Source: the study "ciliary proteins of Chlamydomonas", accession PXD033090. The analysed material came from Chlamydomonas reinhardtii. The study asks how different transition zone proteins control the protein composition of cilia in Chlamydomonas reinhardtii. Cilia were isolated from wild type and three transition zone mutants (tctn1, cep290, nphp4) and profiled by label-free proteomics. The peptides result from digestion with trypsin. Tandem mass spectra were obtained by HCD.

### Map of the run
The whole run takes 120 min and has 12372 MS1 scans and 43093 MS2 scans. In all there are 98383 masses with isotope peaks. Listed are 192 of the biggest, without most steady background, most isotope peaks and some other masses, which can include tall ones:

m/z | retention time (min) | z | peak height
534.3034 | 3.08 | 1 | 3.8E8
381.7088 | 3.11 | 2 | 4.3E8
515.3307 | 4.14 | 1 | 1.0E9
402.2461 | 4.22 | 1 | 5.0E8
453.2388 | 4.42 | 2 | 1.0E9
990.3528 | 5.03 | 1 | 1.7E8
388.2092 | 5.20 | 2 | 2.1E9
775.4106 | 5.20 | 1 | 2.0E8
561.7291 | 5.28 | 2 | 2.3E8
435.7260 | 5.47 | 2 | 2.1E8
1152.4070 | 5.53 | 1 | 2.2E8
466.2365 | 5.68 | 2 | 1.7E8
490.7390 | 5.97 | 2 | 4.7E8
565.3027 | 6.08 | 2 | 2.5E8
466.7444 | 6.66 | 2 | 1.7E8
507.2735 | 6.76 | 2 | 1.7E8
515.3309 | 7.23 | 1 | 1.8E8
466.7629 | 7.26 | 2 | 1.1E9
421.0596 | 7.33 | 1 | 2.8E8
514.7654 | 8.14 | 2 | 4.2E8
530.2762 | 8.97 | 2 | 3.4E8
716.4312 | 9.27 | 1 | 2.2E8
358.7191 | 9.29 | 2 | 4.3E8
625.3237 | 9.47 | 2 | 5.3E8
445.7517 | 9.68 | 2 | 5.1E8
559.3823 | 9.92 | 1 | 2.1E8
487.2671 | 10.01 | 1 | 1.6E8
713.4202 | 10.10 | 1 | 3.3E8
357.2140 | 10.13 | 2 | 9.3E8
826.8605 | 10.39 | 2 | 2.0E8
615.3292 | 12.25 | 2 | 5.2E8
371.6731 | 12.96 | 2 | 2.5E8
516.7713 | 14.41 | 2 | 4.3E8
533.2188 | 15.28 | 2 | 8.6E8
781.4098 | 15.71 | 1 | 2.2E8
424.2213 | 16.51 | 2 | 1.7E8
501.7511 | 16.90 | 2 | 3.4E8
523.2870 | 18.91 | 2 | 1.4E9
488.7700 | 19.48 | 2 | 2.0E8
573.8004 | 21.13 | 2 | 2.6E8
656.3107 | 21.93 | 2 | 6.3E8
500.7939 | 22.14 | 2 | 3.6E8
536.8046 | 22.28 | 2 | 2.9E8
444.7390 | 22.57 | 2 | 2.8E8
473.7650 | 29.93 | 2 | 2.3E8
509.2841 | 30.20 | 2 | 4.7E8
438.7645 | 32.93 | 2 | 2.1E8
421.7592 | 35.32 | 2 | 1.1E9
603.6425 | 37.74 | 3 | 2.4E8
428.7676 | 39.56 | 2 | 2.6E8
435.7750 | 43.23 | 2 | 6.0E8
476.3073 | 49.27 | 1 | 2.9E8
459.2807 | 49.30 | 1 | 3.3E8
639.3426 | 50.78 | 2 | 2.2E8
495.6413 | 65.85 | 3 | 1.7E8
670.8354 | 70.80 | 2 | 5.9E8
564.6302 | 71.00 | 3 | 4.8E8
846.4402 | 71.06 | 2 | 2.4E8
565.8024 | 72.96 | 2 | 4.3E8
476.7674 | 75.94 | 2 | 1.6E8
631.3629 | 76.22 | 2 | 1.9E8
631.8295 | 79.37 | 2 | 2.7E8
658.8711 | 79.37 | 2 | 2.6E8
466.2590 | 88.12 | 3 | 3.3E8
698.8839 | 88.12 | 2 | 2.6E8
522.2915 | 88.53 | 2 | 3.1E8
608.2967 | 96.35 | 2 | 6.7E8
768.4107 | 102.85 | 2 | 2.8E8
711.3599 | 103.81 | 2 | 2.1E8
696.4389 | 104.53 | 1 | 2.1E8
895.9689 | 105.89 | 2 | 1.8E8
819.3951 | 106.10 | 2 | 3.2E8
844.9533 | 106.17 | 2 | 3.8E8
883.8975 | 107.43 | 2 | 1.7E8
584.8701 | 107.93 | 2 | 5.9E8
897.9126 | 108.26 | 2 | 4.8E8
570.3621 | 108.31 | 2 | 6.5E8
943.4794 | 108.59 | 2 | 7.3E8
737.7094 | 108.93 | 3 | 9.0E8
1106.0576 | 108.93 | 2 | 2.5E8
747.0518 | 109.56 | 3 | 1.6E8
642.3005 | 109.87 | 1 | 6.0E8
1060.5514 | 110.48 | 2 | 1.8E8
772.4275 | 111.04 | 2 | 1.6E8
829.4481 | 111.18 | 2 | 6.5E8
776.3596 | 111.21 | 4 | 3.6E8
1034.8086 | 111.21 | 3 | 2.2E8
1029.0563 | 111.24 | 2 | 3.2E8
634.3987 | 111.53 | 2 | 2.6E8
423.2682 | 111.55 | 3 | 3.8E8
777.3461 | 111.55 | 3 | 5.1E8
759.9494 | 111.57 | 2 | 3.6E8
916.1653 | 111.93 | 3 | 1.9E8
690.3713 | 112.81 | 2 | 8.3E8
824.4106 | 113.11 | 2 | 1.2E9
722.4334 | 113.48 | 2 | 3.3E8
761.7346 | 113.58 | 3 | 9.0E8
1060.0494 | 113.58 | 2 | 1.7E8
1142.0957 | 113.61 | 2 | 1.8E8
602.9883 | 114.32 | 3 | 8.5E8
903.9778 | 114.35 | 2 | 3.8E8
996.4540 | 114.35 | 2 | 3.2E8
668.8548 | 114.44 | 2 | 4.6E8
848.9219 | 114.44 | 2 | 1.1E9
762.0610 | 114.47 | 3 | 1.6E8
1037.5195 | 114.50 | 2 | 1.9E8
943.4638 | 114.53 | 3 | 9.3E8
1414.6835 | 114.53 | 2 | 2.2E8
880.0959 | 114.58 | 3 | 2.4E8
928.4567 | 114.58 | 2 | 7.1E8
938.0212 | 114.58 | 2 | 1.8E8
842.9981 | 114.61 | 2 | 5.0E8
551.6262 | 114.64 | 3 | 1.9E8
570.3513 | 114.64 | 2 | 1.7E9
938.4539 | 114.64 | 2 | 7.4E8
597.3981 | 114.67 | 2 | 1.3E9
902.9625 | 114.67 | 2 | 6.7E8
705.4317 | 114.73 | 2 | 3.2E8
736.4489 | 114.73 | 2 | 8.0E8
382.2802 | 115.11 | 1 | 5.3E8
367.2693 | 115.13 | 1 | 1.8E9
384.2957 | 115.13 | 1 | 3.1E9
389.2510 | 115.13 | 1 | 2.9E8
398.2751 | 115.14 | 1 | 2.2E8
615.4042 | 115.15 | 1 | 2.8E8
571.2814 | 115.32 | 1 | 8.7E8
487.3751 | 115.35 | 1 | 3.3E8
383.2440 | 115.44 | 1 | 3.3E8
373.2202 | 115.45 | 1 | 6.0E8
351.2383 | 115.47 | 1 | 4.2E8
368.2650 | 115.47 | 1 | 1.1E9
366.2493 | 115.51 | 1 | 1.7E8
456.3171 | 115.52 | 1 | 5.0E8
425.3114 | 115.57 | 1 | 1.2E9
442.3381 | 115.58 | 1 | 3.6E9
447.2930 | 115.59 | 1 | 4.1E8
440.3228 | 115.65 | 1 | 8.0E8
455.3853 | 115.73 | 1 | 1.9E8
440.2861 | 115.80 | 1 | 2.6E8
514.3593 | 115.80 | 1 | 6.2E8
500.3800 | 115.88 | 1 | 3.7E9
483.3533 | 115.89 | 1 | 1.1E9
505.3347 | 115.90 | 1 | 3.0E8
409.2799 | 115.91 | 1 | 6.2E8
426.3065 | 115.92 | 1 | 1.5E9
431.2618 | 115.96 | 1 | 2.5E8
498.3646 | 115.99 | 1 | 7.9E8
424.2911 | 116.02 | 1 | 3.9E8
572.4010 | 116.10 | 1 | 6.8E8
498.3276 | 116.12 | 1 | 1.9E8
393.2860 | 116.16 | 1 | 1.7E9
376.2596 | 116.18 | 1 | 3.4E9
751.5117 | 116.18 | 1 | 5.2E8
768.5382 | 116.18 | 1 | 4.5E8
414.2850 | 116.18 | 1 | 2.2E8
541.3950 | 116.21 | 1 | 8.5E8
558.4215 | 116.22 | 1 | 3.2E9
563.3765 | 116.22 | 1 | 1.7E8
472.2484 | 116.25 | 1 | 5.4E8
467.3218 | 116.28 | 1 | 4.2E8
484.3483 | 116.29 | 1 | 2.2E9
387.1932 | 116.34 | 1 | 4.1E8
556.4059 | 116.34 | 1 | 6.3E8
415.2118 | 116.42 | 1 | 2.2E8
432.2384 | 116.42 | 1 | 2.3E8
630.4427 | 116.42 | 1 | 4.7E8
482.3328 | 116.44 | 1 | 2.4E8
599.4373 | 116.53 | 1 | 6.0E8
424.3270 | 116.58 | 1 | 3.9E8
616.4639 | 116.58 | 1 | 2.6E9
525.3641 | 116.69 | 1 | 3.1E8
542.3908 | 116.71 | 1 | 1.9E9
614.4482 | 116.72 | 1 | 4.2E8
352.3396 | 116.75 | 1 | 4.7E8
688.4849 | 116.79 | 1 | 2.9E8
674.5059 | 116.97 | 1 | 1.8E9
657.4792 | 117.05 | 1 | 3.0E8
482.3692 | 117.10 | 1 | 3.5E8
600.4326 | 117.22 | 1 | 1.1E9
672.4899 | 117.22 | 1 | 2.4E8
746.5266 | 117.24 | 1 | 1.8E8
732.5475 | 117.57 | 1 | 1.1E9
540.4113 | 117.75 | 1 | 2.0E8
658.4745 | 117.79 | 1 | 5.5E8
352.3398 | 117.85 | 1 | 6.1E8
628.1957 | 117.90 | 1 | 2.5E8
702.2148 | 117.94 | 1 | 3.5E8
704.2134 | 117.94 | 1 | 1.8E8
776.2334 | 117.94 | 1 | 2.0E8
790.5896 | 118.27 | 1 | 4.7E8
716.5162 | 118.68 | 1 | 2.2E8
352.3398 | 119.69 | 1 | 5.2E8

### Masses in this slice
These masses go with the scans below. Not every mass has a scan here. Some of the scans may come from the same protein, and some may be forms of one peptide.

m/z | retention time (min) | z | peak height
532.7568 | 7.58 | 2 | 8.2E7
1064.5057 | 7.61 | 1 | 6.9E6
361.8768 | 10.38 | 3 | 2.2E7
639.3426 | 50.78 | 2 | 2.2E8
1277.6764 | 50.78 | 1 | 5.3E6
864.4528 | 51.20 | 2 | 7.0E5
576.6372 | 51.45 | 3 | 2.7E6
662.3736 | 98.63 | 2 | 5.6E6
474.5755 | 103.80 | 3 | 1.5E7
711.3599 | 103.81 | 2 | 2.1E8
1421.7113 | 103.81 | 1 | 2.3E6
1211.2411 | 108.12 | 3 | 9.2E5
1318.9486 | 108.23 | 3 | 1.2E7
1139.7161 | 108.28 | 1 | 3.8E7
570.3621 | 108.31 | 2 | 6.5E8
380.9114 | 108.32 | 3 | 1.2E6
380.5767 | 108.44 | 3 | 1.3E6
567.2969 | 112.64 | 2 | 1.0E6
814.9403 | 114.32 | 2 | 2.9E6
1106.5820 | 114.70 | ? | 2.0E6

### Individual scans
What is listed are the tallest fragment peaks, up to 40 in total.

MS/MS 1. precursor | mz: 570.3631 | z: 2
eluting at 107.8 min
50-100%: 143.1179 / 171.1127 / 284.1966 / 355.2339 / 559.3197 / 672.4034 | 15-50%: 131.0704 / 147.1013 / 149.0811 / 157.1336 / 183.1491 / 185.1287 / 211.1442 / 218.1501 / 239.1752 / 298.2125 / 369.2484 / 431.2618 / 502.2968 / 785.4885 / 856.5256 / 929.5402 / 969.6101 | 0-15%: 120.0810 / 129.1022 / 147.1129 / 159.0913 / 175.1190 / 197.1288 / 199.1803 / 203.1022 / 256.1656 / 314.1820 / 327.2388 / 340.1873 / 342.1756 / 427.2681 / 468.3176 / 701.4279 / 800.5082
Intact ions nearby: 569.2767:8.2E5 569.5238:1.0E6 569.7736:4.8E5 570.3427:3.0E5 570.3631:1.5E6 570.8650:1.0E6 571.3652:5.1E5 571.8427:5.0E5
Sequence: AVLALLGAGGVAK
Probability correct: 0.99
Annotated peaks:
| m/z | ion |
|---|---|
| 129.1022 | y1-H2O |
| 143.1179 | a2 |
| 147.1129 | y1 |
| 157.1336 | int LA-CO |
| 171.1127 | b2 |
| 185.1287 | int LA |
| 218.1501 | y2 |
| 284.1966 | b3 |
| 298.2125 | int LAL |
| 327.2388 | a4 |
| 355.2339 | b4 |
| 431.2618 | y5 |
| 468.3176 | b5 |
| 502.2968 | y6 |
| 559.3197 | y7 |
| 672.4034 | y8 |
| 785.4885 | y9 |
| 856.5256 | y10 |
| 969.6101 | y11 |

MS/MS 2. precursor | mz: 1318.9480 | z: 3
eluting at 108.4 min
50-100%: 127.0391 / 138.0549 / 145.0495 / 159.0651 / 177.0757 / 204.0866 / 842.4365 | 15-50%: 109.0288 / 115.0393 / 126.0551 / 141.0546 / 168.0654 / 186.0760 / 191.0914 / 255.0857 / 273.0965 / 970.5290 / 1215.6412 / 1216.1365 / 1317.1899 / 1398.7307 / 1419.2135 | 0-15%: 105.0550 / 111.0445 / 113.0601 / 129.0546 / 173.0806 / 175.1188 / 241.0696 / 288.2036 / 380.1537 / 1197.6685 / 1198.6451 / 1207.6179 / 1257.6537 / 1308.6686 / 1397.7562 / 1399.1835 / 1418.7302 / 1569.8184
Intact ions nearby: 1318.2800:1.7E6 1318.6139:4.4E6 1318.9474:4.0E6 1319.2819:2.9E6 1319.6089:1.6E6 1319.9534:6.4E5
Sequence: LLSAGNFSAGDTVNIKPEQAELR with an N-glycan of about 1525 Da, composition not settled
Probability correct: 0.90
Annotated peaks:
| m/z | ion |
|---|---|
| 138.0549 | HexNAc fragment |
| 168.0654 | HexNAc-2H2O |
| 175.1188 | y1 |
| 186.0760 | HexNAc-H2O |
| 204.0866 | HexNAc |
| 288.2036 | y2 |
| 842.4365 | y7 |
| 970.5290 | y8 |
| 1197.6685 | y10 |
| 1215.6412 | Y0(2+) |
| 1216.1365 | Y0(2+) 13C |
| 1317.1899 | Y1(2+) |
| 1397.7562 | y12 |
| 1418.7302 | Y2(2+) |
| 1569.8184 | y14 |

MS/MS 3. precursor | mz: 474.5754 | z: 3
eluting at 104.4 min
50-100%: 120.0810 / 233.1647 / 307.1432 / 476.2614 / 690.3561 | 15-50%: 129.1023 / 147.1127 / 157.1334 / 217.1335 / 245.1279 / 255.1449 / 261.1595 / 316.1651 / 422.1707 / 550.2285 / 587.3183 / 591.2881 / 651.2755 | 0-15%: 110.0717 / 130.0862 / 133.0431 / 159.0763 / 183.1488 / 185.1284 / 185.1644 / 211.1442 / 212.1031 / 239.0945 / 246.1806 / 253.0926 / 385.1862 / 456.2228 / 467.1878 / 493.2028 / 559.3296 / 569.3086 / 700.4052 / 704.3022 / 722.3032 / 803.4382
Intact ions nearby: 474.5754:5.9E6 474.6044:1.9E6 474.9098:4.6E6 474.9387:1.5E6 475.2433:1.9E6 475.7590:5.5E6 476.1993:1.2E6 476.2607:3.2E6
Sequence: LPFASALATGADC(cam)K
Probability correct: 0.99
Annotated peaks:
| m/z | ion |
|---|---|
| 120.0810 | Imm-F |
| 129.1023 | y1-H2O |
| 130.0862 | y1-NH3 |
| 133.0431 | Imm-C(cam) |
| 147.1127 | y1 |
| 183.1488 | a2 |
| 211.1442 | b2 |
| 307.1432 | y2 |
| 316.1651 | int PFA |
| 422.1707 | y3 |
| 493.2028 | y4 |
| 550.2285 | y5 |
| 569.3086 | b6-H2O |
| 587.3183 | b6 |
| 651.2755 | y6 |
| 700.4052 | b7 |
| 704.3022 | y7-H2O |

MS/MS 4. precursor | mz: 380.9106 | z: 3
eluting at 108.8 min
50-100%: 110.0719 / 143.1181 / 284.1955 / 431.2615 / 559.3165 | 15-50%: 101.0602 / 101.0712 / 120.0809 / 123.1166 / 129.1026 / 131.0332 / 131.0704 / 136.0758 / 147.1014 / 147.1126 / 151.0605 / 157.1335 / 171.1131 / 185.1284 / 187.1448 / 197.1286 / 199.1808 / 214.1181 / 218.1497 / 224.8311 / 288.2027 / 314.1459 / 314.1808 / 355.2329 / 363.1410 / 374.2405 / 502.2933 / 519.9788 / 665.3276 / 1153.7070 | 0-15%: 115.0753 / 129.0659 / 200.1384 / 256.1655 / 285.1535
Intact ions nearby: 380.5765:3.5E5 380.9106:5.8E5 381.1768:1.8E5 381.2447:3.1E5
Sequence: AVLALLGAGGVAK with an M+1 precursor
Probability correct: 0.99
Annotated peaks:
| m/z | ion |
|---|---|
| 129.1026 | y1-H2O |
| 143.1181 | a2 |
| 147.1126 | y1 |
| 171.1131 | b2 |
| 200.1384 | y2-H2O |
| 214.1181 | int GGV |
| 218.1497 | y2 |
| 284.1955 | b3 |
| 285.1535 | int AGGV |
| 355.2329 | b4 |
| 374.2405 | y4 |
| 431.2615 | y5 |
| 502.2933 | y6 |
| 559.3165 | y7 |

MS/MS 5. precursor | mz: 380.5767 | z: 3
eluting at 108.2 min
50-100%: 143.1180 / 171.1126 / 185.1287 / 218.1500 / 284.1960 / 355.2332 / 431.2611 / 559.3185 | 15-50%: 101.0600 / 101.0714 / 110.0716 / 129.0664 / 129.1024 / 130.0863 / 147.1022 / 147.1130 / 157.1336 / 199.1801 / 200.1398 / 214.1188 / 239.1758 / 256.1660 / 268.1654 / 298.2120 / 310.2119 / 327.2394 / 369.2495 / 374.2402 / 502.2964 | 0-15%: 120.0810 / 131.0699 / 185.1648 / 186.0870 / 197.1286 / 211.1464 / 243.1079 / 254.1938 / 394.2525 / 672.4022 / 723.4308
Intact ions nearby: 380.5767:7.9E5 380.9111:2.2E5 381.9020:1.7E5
Same neutral mass as scan 1, in a different charge state and at about the same time. Shared peaks include that scan's b3, b4, y1, y2, y5, y6, y7 and y8.
Sequence: AVLALLGAGGVAK
Probability correct: 0.99
Annotated peaks:
| m/z | ion |
|---|---|
| 101.0714 | int GA-CO |
| 129.0664 | int GA |
| 129.1024 | y1-H2O |
| 130.0863 | y1-NH3 |
| 143.1180 | a2 |
| 147.1130 | y1 |
| 157.1336 | int LA-CO |
| 171.1126 | b2 |
| 185.1287 | int LA |
| 186.0870 | int GAG |
| 200.1398 | y2-H2O |
| 214.1188 | int GGV |
| 218.1500 | y2 |
| 243.1079 | int GAGG |
| 284.1960 | b3 |
| 298.2120 | int LAL |
| 327.2394 | a4 |
| 355.2332 | b4 |
| 374.2402 | y4 |
| 431.2611 | y5 |
| 502.2964 | y6 |
| 559.3185 | y7 |
| 672.4022 | y8 |

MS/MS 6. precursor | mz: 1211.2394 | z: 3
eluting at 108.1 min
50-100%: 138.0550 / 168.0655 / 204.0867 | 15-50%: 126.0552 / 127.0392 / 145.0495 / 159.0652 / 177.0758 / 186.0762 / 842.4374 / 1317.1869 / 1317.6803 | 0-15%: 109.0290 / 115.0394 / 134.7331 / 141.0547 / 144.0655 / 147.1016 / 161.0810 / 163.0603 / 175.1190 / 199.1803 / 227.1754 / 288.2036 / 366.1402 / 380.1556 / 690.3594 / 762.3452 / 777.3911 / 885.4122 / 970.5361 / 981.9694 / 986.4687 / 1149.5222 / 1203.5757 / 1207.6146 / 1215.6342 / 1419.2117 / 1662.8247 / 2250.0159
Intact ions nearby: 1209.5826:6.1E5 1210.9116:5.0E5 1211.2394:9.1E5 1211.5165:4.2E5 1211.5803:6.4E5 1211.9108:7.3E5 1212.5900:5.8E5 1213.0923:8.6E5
Sequence: LLSAGNFSAGDTVNIKPEQAELR plus an N-glycan near 1200 Da; its composition is open, taking the precursor as the M+1 isotope peak
Probability correct: 0.90
Annotated peaks:
| m/z | ion |
|---|---|
| 138.0550 | HexNAc fragment |
| 144.0655 | HexNAc fragment |
| 168.0655 | HexNAc-2H2O |
| 175.1190 | y1 |
| 186.0762 | HexNAc-H2O |
| 199.1803 | a2 |
| 204.0867 | HexNAc |
| 227.1754 | b2 |
| 288.2036 | y2 |
| 366.1402 | HexHexNAc |
| 842.4374 | y7 |
| 970.5361 | y8 |
| 1215.6342 | Y0(2+) |
| 1317.1869 | Y1(2+) |
| 1317.6803 | Y1(2+) 13C |

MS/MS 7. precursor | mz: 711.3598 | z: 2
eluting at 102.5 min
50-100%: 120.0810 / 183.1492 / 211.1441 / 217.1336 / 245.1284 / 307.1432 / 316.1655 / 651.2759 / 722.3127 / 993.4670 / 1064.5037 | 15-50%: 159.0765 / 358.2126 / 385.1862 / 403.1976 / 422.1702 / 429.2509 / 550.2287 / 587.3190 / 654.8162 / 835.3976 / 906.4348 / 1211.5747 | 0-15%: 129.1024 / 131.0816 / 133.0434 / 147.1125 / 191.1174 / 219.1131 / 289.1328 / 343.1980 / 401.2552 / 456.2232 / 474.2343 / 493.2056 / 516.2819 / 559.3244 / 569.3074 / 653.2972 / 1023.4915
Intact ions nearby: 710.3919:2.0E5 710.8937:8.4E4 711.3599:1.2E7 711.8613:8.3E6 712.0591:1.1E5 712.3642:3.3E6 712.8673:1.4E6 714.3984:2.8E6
The same neutral mass as scan 3, at another charge, but 2 min earlier. Recurring here: scan 3's b2, b6, y1, y2, y3, y4, y5 and y6.
Sequence: LPFASALATGADC(cam)K
Probability correct: 0.99
Annotated peaks:
| m/z | ion |
|---|---|
| 120.0810 | Imm-F |
| 129.1024 | y1-H2O |
| 131.0816 | int AS-CO |
| 133.0434 | Imm-C(cam) |
| 147.1125 | y1 |
| 159.0765 | int AS |
| 183.1492 | a2 |
| 191.1174 | int FA-CO |
| 211.1441 | b2 |
| 217.1336 | int PF-CO |
| 219.1131 | int FA |
| 245.1284 | int PF |
| 289.1328 | y2-H2O |
| 307.1432 | y2 |
| 316.1655 | int PFA |
| 343.1980 | int ASAL |
| 358.2126 | b3 |
| 401.2552 | a4 |
| 403.1976 | int PFAS |
| 422.1702 | y3 |
| 429.2509 | b4 |
| 474.2343 | int PFASA |
| 493.2056 | y4 |
| 516.2819 | b5 |
| 550.2287 | y5 |
| 559.3244 | a6 |
| 569.3074 | b6-H2O |
| 587.3190 | b6 |
| 651.2759 | y6 |
| 654.8162 | y13(2+) |
| 722.3127 | y7 |
| 835.3976 | y8 |
| 906.4348 | y9 |
| 993.4670 | y10 |
| 1064.5037 | y11 |
| 1211.5747 | y12 |

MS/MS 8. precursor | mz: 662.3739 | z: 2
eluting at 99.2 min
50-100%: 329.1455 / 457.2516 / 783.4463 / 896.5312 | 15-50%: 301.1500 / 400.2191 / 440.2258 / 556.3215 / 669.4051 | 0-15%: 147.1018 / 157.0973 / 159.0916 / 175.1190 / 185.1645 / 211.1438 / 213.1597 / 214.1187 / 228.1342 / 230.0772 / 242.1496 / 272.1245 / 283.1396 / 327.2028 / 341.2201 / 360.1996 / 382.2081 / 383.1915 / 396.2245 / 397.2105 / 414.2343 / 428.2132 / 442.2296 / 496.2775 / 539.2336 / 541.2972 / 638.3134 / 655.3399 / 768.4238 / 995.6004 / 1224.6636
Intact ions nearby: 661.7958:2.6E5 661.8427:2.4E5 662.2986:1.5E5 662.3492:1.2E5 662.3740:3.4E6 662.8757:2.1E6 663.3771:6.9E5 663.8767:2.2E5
Sequence: VGGDVLNIVPGQR
Probability correct: 0.99
Annotated peaks:
| m/z | ion |
|---|---|
| 157.0973 | b2 |
| 175.1190 | y1 |
| 185.1645 | int VL-CO |
| 213.1597 | int VL |
| 214.1187 | b3 |
| 228.1342 | int LN |
| 230.0772 | int GGD |
| 272.1245 | int GDV |
| 283.1396 | int PGQ |
| 301.1500 | a4 |
| 327.2028 | int VLN |
| 329.1455 | b4 |
| 341.2201 | int LNI |
| 360.1996 | y3 |
| 382.2081 | int VPGQ |
| 400.2191 | a5 |
| 428.2132 | b5 |
| 440.2258 | y4-NH3 |
| 442.2296 | int DVLN |
| 457.2516 | y4 |
| 541.2972 | b6 |
| 556.3215 | y5 |
| 638.3134 | b7-NH3 |
| 655.3399 | b7 |
| 669.4051 | y6 |
| 768.4238 | b8 |
| 783.4463 | y7 |
| 896.5312 | y8 |
| 995.6004 | y9 |
| 1224.6636 | y12 |

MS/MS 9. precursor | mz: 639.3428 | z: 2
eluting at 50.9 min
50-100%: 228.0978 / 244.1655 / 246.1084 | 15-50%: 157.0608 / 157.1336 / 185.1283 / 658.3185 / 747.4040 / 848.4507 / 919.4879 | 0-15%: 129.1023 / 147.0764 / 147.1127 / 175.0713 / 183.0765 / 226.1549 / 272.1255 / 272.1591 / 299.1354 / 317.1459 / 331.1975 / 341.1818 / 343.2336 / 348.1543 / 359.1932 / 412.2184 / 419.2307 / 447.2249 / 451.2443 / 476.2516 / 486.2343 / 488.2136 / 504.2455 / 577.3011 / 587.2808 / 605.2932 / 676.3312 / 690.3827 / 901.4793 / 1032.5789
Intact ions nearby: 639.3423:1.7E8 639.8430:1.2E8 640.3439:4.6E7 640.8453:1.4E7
Sequence: SSALATGPSYVPK
Probability correct: 0.99
Annotated peaks:
| m/z | ion |
|---|---|
| 129.1023 | y1-H2O |
| 147.0764 | a2 |
| 147.1127 | y1 |
| 157.0608 | b2-H2O |
| 157.1336 | int AL-CO |
| 175.0713 | b2 |
| 185.1283 | int AL |
| 226.1549 | y2-H2O |
| 228.0978 | b3-H2O |
| 244.1655 | y2 |
| 246.1084 | b3 |
| 272.1591 | int SAL |
| 331.1975 | a4 |
| 341.1818 | b4-H2O |
| 343.2336 | y3 |
| 348.1543 | int PSY |
| 359.1932 | b4 |
| 412.2184 | b5-H2O |
| 447.2249 | int PSYV |
| 451.2443 | y9-H2O(2+) |
| 690.3827 | y6 |
| 747.4040 | y7 |
| 848.4507 | y8 |
| 901.4793 | y9-H2O |
| 919.4879 | y9 |
| 1032.5789 | y10 |

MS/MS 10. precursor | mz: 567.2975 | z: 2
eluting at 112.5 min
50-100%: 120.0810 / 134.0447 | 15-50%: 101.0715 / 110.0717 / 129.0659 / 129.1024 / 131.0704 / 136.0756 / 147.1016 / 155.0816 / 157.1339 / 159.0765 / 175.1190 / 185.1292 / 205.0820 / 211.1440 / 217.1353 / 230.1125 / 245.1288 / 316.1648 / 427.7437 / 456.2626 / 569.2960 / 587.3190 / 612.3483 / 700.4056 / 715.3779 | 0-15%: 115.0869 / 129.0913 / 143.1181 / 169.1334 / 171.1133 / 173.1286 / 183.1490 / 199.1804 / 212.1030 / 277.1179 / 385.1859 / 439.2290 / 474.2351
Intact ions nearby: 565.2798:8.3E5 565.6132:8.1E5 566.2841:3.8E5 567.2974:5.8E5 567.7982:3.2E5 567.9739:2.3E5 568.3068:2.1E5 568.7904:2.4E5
Against scan 3, the neutral mass is about 288.12 Da lighter. The peaks in common include scan 3's b2, b6 and b7. Moved by the same mass: that scan's y3 to 134.0447 (y1 here), y4 to 205.0820 (y2 here).
Sequence: LPFASALATGAD
Probability correct: 0.75
Annotated peaks:
| m/z | ion |
|---|---|
| 120.0810 | Imm-F |
| 134.0447 | y1 |
| 183.1490 | a2 |
| 205.0820 | y2 |
| 211.1440 | b2 |
| 212.1030 | int ASA-H2O |
| 230.1125 | int ASA |
| 316.1648 | int PFA |
| 474.2351 | int PFASA |
| 587.3190 | b6 |
| 700.4056 | b7 |

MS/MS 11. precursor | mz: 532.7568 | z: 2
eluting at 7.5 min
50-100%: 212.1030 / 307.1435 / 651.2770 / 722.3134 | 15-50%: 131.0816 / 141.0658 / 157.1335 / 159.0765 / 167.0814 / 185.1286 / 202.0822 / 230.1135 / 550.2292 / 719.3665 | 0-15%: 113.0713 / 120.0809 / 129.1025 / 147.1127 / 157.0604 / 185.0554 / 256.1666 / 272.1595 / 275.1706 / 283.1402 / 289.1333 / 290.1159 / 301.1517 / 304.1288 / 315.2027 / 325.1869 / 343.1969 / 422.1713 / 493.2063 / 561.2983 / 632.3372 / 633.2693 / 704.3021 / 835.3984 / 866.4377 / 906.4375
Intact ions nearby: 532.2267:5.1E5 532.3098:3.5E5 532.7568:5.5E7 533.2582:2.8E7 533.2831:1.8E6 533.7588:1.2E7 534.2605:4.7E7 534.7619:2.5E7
Relative to scan 3, this peptide measures about 357.21 Da lighter. Recurring here: scan 3's y1, y2, y3, y4, y5 and y6. Moved by the same mass: that scan's b6 to 230.1135 (b3 here), b7 to 343.1969 (b4 here).
Sequence: ASALATGADC(cam)K
Probability correct: 0.99
Annotated peaks:
| m/z | ion |
|---|---|
| 129.1025 | y1-H2O |
| 131.0816 | a2 |
| 141.0658 | b2-H2O |
| 147.1127 | y1 |
| 157.1335 | int AL-CO |
| 159.0765 | b2 |
| 185.1286 | int AL |
| 212.1030 | b3-H2O |
| 230.1135 | b3 |
| 256.1666 | int ALA |
| 272.1595 | int SAL |
| 289.1333 | y2-H2O |
| 290.1159 | y2-NH3 |
| 301.1517 | int ATGA |
| 307.1435 | y2 |
| 315.2027 | a4 |
| 325.1869 | b4-H2O |
| 343.1969 | b4 |
| 422.1713 | y3 |
| 493.2063 | y4 |
| 550.2292 | y5 |
| 633.2693 | y6-H2O |
| 651.2770 | y6 |
| 704.3021 | y7-H2O |
| 722.3134 | y7 |
| 835.3984 | y8 |
| 906.4375 | y9 |

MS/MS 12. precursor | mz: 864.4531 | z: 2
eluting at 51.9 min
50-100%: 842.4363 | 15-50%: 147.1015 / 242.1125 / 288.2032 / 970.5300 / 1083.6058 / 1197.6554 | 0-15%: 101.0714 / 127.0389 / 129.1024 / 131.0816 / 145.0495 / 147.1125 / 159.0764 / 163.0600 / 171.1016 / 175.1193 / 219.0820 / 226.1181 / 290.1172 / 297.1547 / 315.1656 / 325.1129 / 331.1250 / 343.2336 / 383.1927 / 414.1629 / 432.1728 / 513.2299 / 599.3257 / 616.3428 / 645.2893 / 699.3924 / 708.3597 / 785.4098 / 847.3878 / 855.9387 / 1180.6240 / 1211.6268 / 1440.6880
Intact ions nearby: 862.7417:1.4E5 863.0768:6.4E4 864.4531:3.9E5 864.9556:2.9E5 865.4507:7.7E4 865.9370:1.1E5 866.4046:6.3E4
Sequence: SAGDTVNIKPEQAELR
Probability correct: 0.99
Annotated peaks:
| m/z | ion |
|---|---|
| 101.0714 | Imm-Q |
| 131.0816 | a2 |
| 159.0764 | b2 |
| 175.1193 | y1 |
| 288.2032 | y2 |
| 297.1547 | int TVN-H2O |
| 315.1656 | int TVN |
| 331.1250 | b4 |
| 414.1629 | b5-H2O |
| 432.1728 | b5 |
| 513.2299 | b6-H2O |
| 599.3257 | y10(2+) |
| 616.3428 | y5 |
| 645.2893 | b7 |
| 699.3924 | y12(2+) |
| 785.4098 | y14(2+) |
| 842.4363 | y7 |
| 855.9387 | prec-NH3(2+) |
| 970.5300 | y8 |
| 1083.6058 | y9 |
| 1180.6240 | y10-NH3 |
| 1197.6554 | y10 |
| 1440.6880 | b14 |

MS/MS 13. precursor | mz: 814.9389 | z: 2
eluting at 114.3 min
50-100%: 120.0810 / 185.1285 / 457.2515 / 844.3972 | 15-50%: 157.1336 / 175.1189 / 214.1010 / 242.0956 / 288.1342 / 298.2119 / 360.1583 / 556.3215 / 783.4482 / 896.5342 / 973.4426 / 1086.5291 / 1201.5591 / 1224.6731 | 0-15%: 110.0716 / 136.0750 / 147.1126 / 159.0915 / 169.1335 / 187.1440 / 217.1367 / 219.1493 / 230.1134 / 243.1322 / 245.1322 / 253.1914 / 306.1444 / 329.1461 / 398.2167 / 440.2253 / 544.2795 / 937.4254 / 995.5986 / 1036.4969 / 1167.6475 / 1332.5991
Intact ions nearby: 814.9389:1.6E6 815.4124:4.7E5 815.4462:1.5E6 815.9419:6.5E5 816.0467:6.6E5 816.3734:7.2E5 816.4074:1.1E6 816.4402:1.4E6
Relative to scan 8, this peptide measures about 305.13 Da heavier. The peaks in common include scan 8's y1, y4, y5, y7, y8, y9 and y12.
Sequence: ASFVGGDVLNIVPGQR
Probability correct: 0.90
Annotated peaks:
| m/z | ion |
|---|---|
| 120.0810 | Imm-F |
| 175.1189 | y1 |
| 288.1342 | b3-H2O |
| 306.1444 | b3 |
| 329.1461 | int VGGD |
| 440.2253 | y4-NH3 |
| 457.2515 | y4 |
| 556.3215 | y5 |
| 783.4482 | y7 |
| 896.5342 | y8 |
| 995.5986 | y9 |
| 1167.6475 | y11 |
| 1224.6731 | y12 |

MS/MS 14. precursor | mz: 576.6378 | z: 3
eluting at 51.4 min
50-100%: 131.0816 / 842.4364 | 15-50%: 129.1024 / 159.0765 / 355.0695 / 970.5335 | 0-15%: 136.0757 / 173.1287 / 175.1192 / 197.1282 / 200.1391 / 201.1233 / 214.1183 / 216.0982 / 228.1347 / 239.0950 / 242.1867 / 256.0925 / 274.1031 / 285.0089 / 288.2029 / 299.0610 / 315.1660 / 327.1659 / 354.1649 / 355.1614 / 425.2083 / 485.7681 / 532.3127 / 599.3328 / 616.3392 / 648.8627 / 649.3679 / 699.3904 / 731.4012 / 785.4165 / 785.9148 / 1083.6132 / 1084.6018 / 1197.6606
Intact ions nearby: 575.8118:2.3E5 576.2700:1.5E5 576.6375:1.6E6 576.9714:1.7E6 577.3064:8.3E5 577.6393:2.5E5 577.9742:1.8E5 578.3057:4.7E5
Same neutral mass as scan 12, at another charge. Recurring here: that scan's y5, y7, y8, y9, y10, y10(2+), y12(2+) and y14(2+).
Sequence: SAGDTVNIKPEQAELR
Probability correct: 0.99
Annotated peaks:
| m/z | ion |
|---|---|
| 131.0816 | a2 |
| 159.0765 | b2 |
| 173.1287 | int TV-CO |
| 175.1192 | y1 |
| 200.1391 | int NI-CO |
| 201.1233 | int TV |
| 214.1183 | int VN |
| 216.0982 | b3 |
| 228.1347 | int NI |
| 242.1867 | int IK |
| 256.0925 | int GDT-H2O |
| 274.1031 | int GDT |
| 288.2029 | y2 |
| 315.1660 | int TVN |
| 355.1614 | int PEQ |
| 485.7681 | y8(2+) |
| 599.3328 | y10(2+) |
| 616.3392 | y5 |
| 648.8627 | y11(2+) |
| 649.3679 | y11(2+) 13C |
| 699.3904 | y12(2+) |
| 785.4165 | y14(2+) |
| 785.9148 | y14(2+) 13C |
| 842.4364 | y7 |
| 970.5335 | y8 |
| 1083.6132 | y9 |
| 1197.6606 | y10 |

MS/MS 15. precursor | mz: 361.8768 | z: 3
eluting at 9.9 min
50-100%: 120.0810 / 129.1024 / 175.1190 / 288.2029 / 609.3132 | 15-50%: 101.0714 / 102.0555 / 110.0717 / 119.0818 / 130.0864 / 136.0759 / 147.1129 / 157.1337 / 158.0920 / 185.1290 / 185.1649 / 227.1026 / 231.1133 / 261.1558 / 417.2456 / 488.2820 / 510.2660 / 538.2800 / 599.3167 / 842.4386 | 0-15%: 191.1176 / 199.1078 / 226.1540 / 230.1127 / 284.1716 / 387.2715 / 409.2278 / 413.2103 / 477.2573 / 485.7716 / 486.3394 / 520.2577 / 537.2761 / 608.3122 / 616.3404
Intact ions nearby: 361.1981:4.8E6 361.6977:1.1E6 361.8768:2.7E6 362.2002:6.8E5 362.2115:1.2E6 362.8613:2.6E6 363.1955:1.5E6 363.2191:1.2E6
Relative to scan 14, the neutral mass is about 644.28 Da lighter. Shared peaks include scan 14's y1, y2, y5, y7 and y8(2+).
Sequence: IKPEQAELR
Probability correct: 0.99
Annotated peaks:
| m/z | ion |
|---|---|
| 101.0714 | Imm-Q |
| 102.0555 | Imm-E |
| 158.0920 | y1-NH3 |
| 175.1190 | y1 |
| 288.2029 | y2 |
| 413.2103 | y7-NH3(2+) |
| 417.2456 | y3 |
| 477.2573 | y8-NH3(2+) |
| 485.7716 | y8(2+) |
| 488.2820 | y4 |
| 599.3167 | y5-NH3 |
| 616.3404 | y5 |
| 842.4386 | y7 |

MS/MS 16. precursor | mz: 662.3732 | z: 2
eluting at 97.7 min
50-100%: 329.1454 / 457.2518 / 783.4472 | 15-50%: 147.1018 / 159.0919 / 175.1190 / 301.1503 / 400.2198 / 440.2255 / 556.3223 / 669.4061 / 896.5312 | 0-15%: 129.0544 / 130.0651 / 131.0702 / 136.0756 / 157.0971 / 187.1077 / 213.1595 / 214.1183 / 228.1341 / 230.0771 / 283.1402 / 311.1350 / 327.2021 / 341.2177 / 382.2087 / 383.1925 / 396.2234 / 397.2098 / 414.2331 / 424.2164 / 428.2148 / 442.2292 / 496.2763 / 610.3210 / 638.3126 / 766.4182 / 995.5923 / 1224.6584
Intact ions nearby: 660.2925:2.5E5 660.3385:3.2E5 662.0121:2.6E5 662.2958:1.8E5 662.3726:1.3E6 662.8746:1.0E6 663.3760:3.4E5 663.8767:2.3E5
Same precursor as scan 8, but 2 min earlier. Shared peaks include scan 8's y1, y4, y5, y6, y7, y8, y9 and y12.
Sequence: VGGDVLNIVPGQR
Probability correct: 0.99
Annotated peaks:
| m/z | ion |
|---|---|
| 157.0971 | b2 |
| 175.1190 | y1 |
| 213.1595 | int VL |
| 214.1183 | b3 |
| 228.1341 | int LN |
| 230.0771 | int GGD |
| 283.1402 | int PGQ |
| 301.1503 | a4 |
| 311.1350 | b4-H2O |
| 327.2021 | int VLN |
| 329.1454 | b4 |
| 341.2177 | int LNI |
| 382.2087 | int VPGQ |
| 400.2198 | a5 |
| 428.2148 | b5 |
| 440.2255 | y4-NH3 |
| 442.2292 | int DVLN |
| 457.2518 | y4 |
| 556.3223 | y5 |
| 638.3126 | b7-NH3 |
| 669.4061 | y6 |
| 766.4182 | y7-NH3 |
| 783.4472 | y7 |
| 896.5312 | y8 |
| 995.5923 | y9 |
| 1224.6584 | y12 |

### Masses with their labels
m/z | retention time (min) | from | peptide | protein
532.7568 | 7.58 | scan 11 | ASALATGADC(cam)K | Uncharacterized protein (A0A2K3DCH9)
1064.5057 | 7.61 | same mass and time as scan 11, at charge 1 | ASALATGADC(cam)K | Uncharacterized protein (A0A2K3DCH9)
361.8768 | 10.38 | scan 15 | IKPEQAELR | Uncharacterized protein (A0A2K3DCH9)
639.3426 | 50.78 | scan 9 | SSALATGPSYVPK | Uncharacterized protein (A0A2K3DCH9)
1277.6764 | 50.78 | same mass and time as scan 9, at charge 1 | SSALATGPSYVPK | Uncharacterized protein (A0A2K3DCH9)
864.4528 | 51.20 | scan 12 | SAGDTVNIKPEQAELR | Uncharacterized protein (A0A2K3DCH9)
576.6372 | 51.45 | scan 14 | SAGDTVNIKPEQAELR | Uncharacterized protein (A0A2K3DCH9)
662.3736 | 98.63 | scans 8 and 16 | VGGDVLNIVPGQR | Uncharacterized protein (A0A2K3DCH9)
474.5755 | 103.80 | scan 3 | LPFASALATGADC(cam)K | Uncharacterized protein (A0A2K3DCH9)
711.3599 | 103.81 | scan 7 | LPFASALATGADC(cam)K | Uncharacterized protein (A0A2K3DCH9)
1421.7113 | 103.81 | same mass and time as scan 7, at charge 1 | LPFASALATGADC(cam)K | Uncharacterized protein (A0A2K3DCH9)
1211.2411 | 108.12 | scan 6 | LLSAGNFSAGDTVNIKPEQAELR carrying about 1200 Da of N-glycan of unsettled composition, taking the precursor as the M+1 isotope peak | Uncharacterized protein (A0A2K3DCH9)
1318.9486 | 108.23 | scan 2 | LLSAGNFSAGDTVNIKPEQAELR carrying about 1525 Da of N-glycan of unsettled composition | Uncharacterized protein (A0A2K3DCH9)
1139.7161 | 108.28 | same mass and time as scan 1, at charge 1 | AVLALLGAGGVAK | Uncharacterized protein (A0A2K3DCH9)
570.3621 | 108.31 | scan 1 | AVLALLGAGGVAK | Uncharacterized protein (A0A2K3DCH9)
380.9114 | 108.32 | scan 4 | AVLALLGAGGVAK with an M+1 precursor | Uncharacterized protein (A0A2K3DCH9)
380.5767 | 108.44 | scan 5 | AVLALLGAGGVAK | Uncharacterized protein (A0A2K3DCH9)
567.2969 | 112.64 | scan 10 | LPFASALATGAD (uncertain) | Uncharacterized protein (A0A2K3DCH9), if the peptide is right
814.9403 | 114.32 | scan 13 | ASFVGGDVLNIVPGQR | Uncharacterized protein (A0A2K3DCH9)
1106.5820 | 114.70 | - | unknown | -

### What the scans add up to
- Scans 1, 2, 3, 4, 5, 6, 7, 8, 9, 11, 12, 13, 14, 15 and 16: 9 peptides of Uncharacterized protein (CHLRE_09g392867v5, A0A2K3DCH9). These scans cover residues 3721-3756, 3782-3808 and 3829-3844 of its 4389 residues. Scan 10 may belong here too.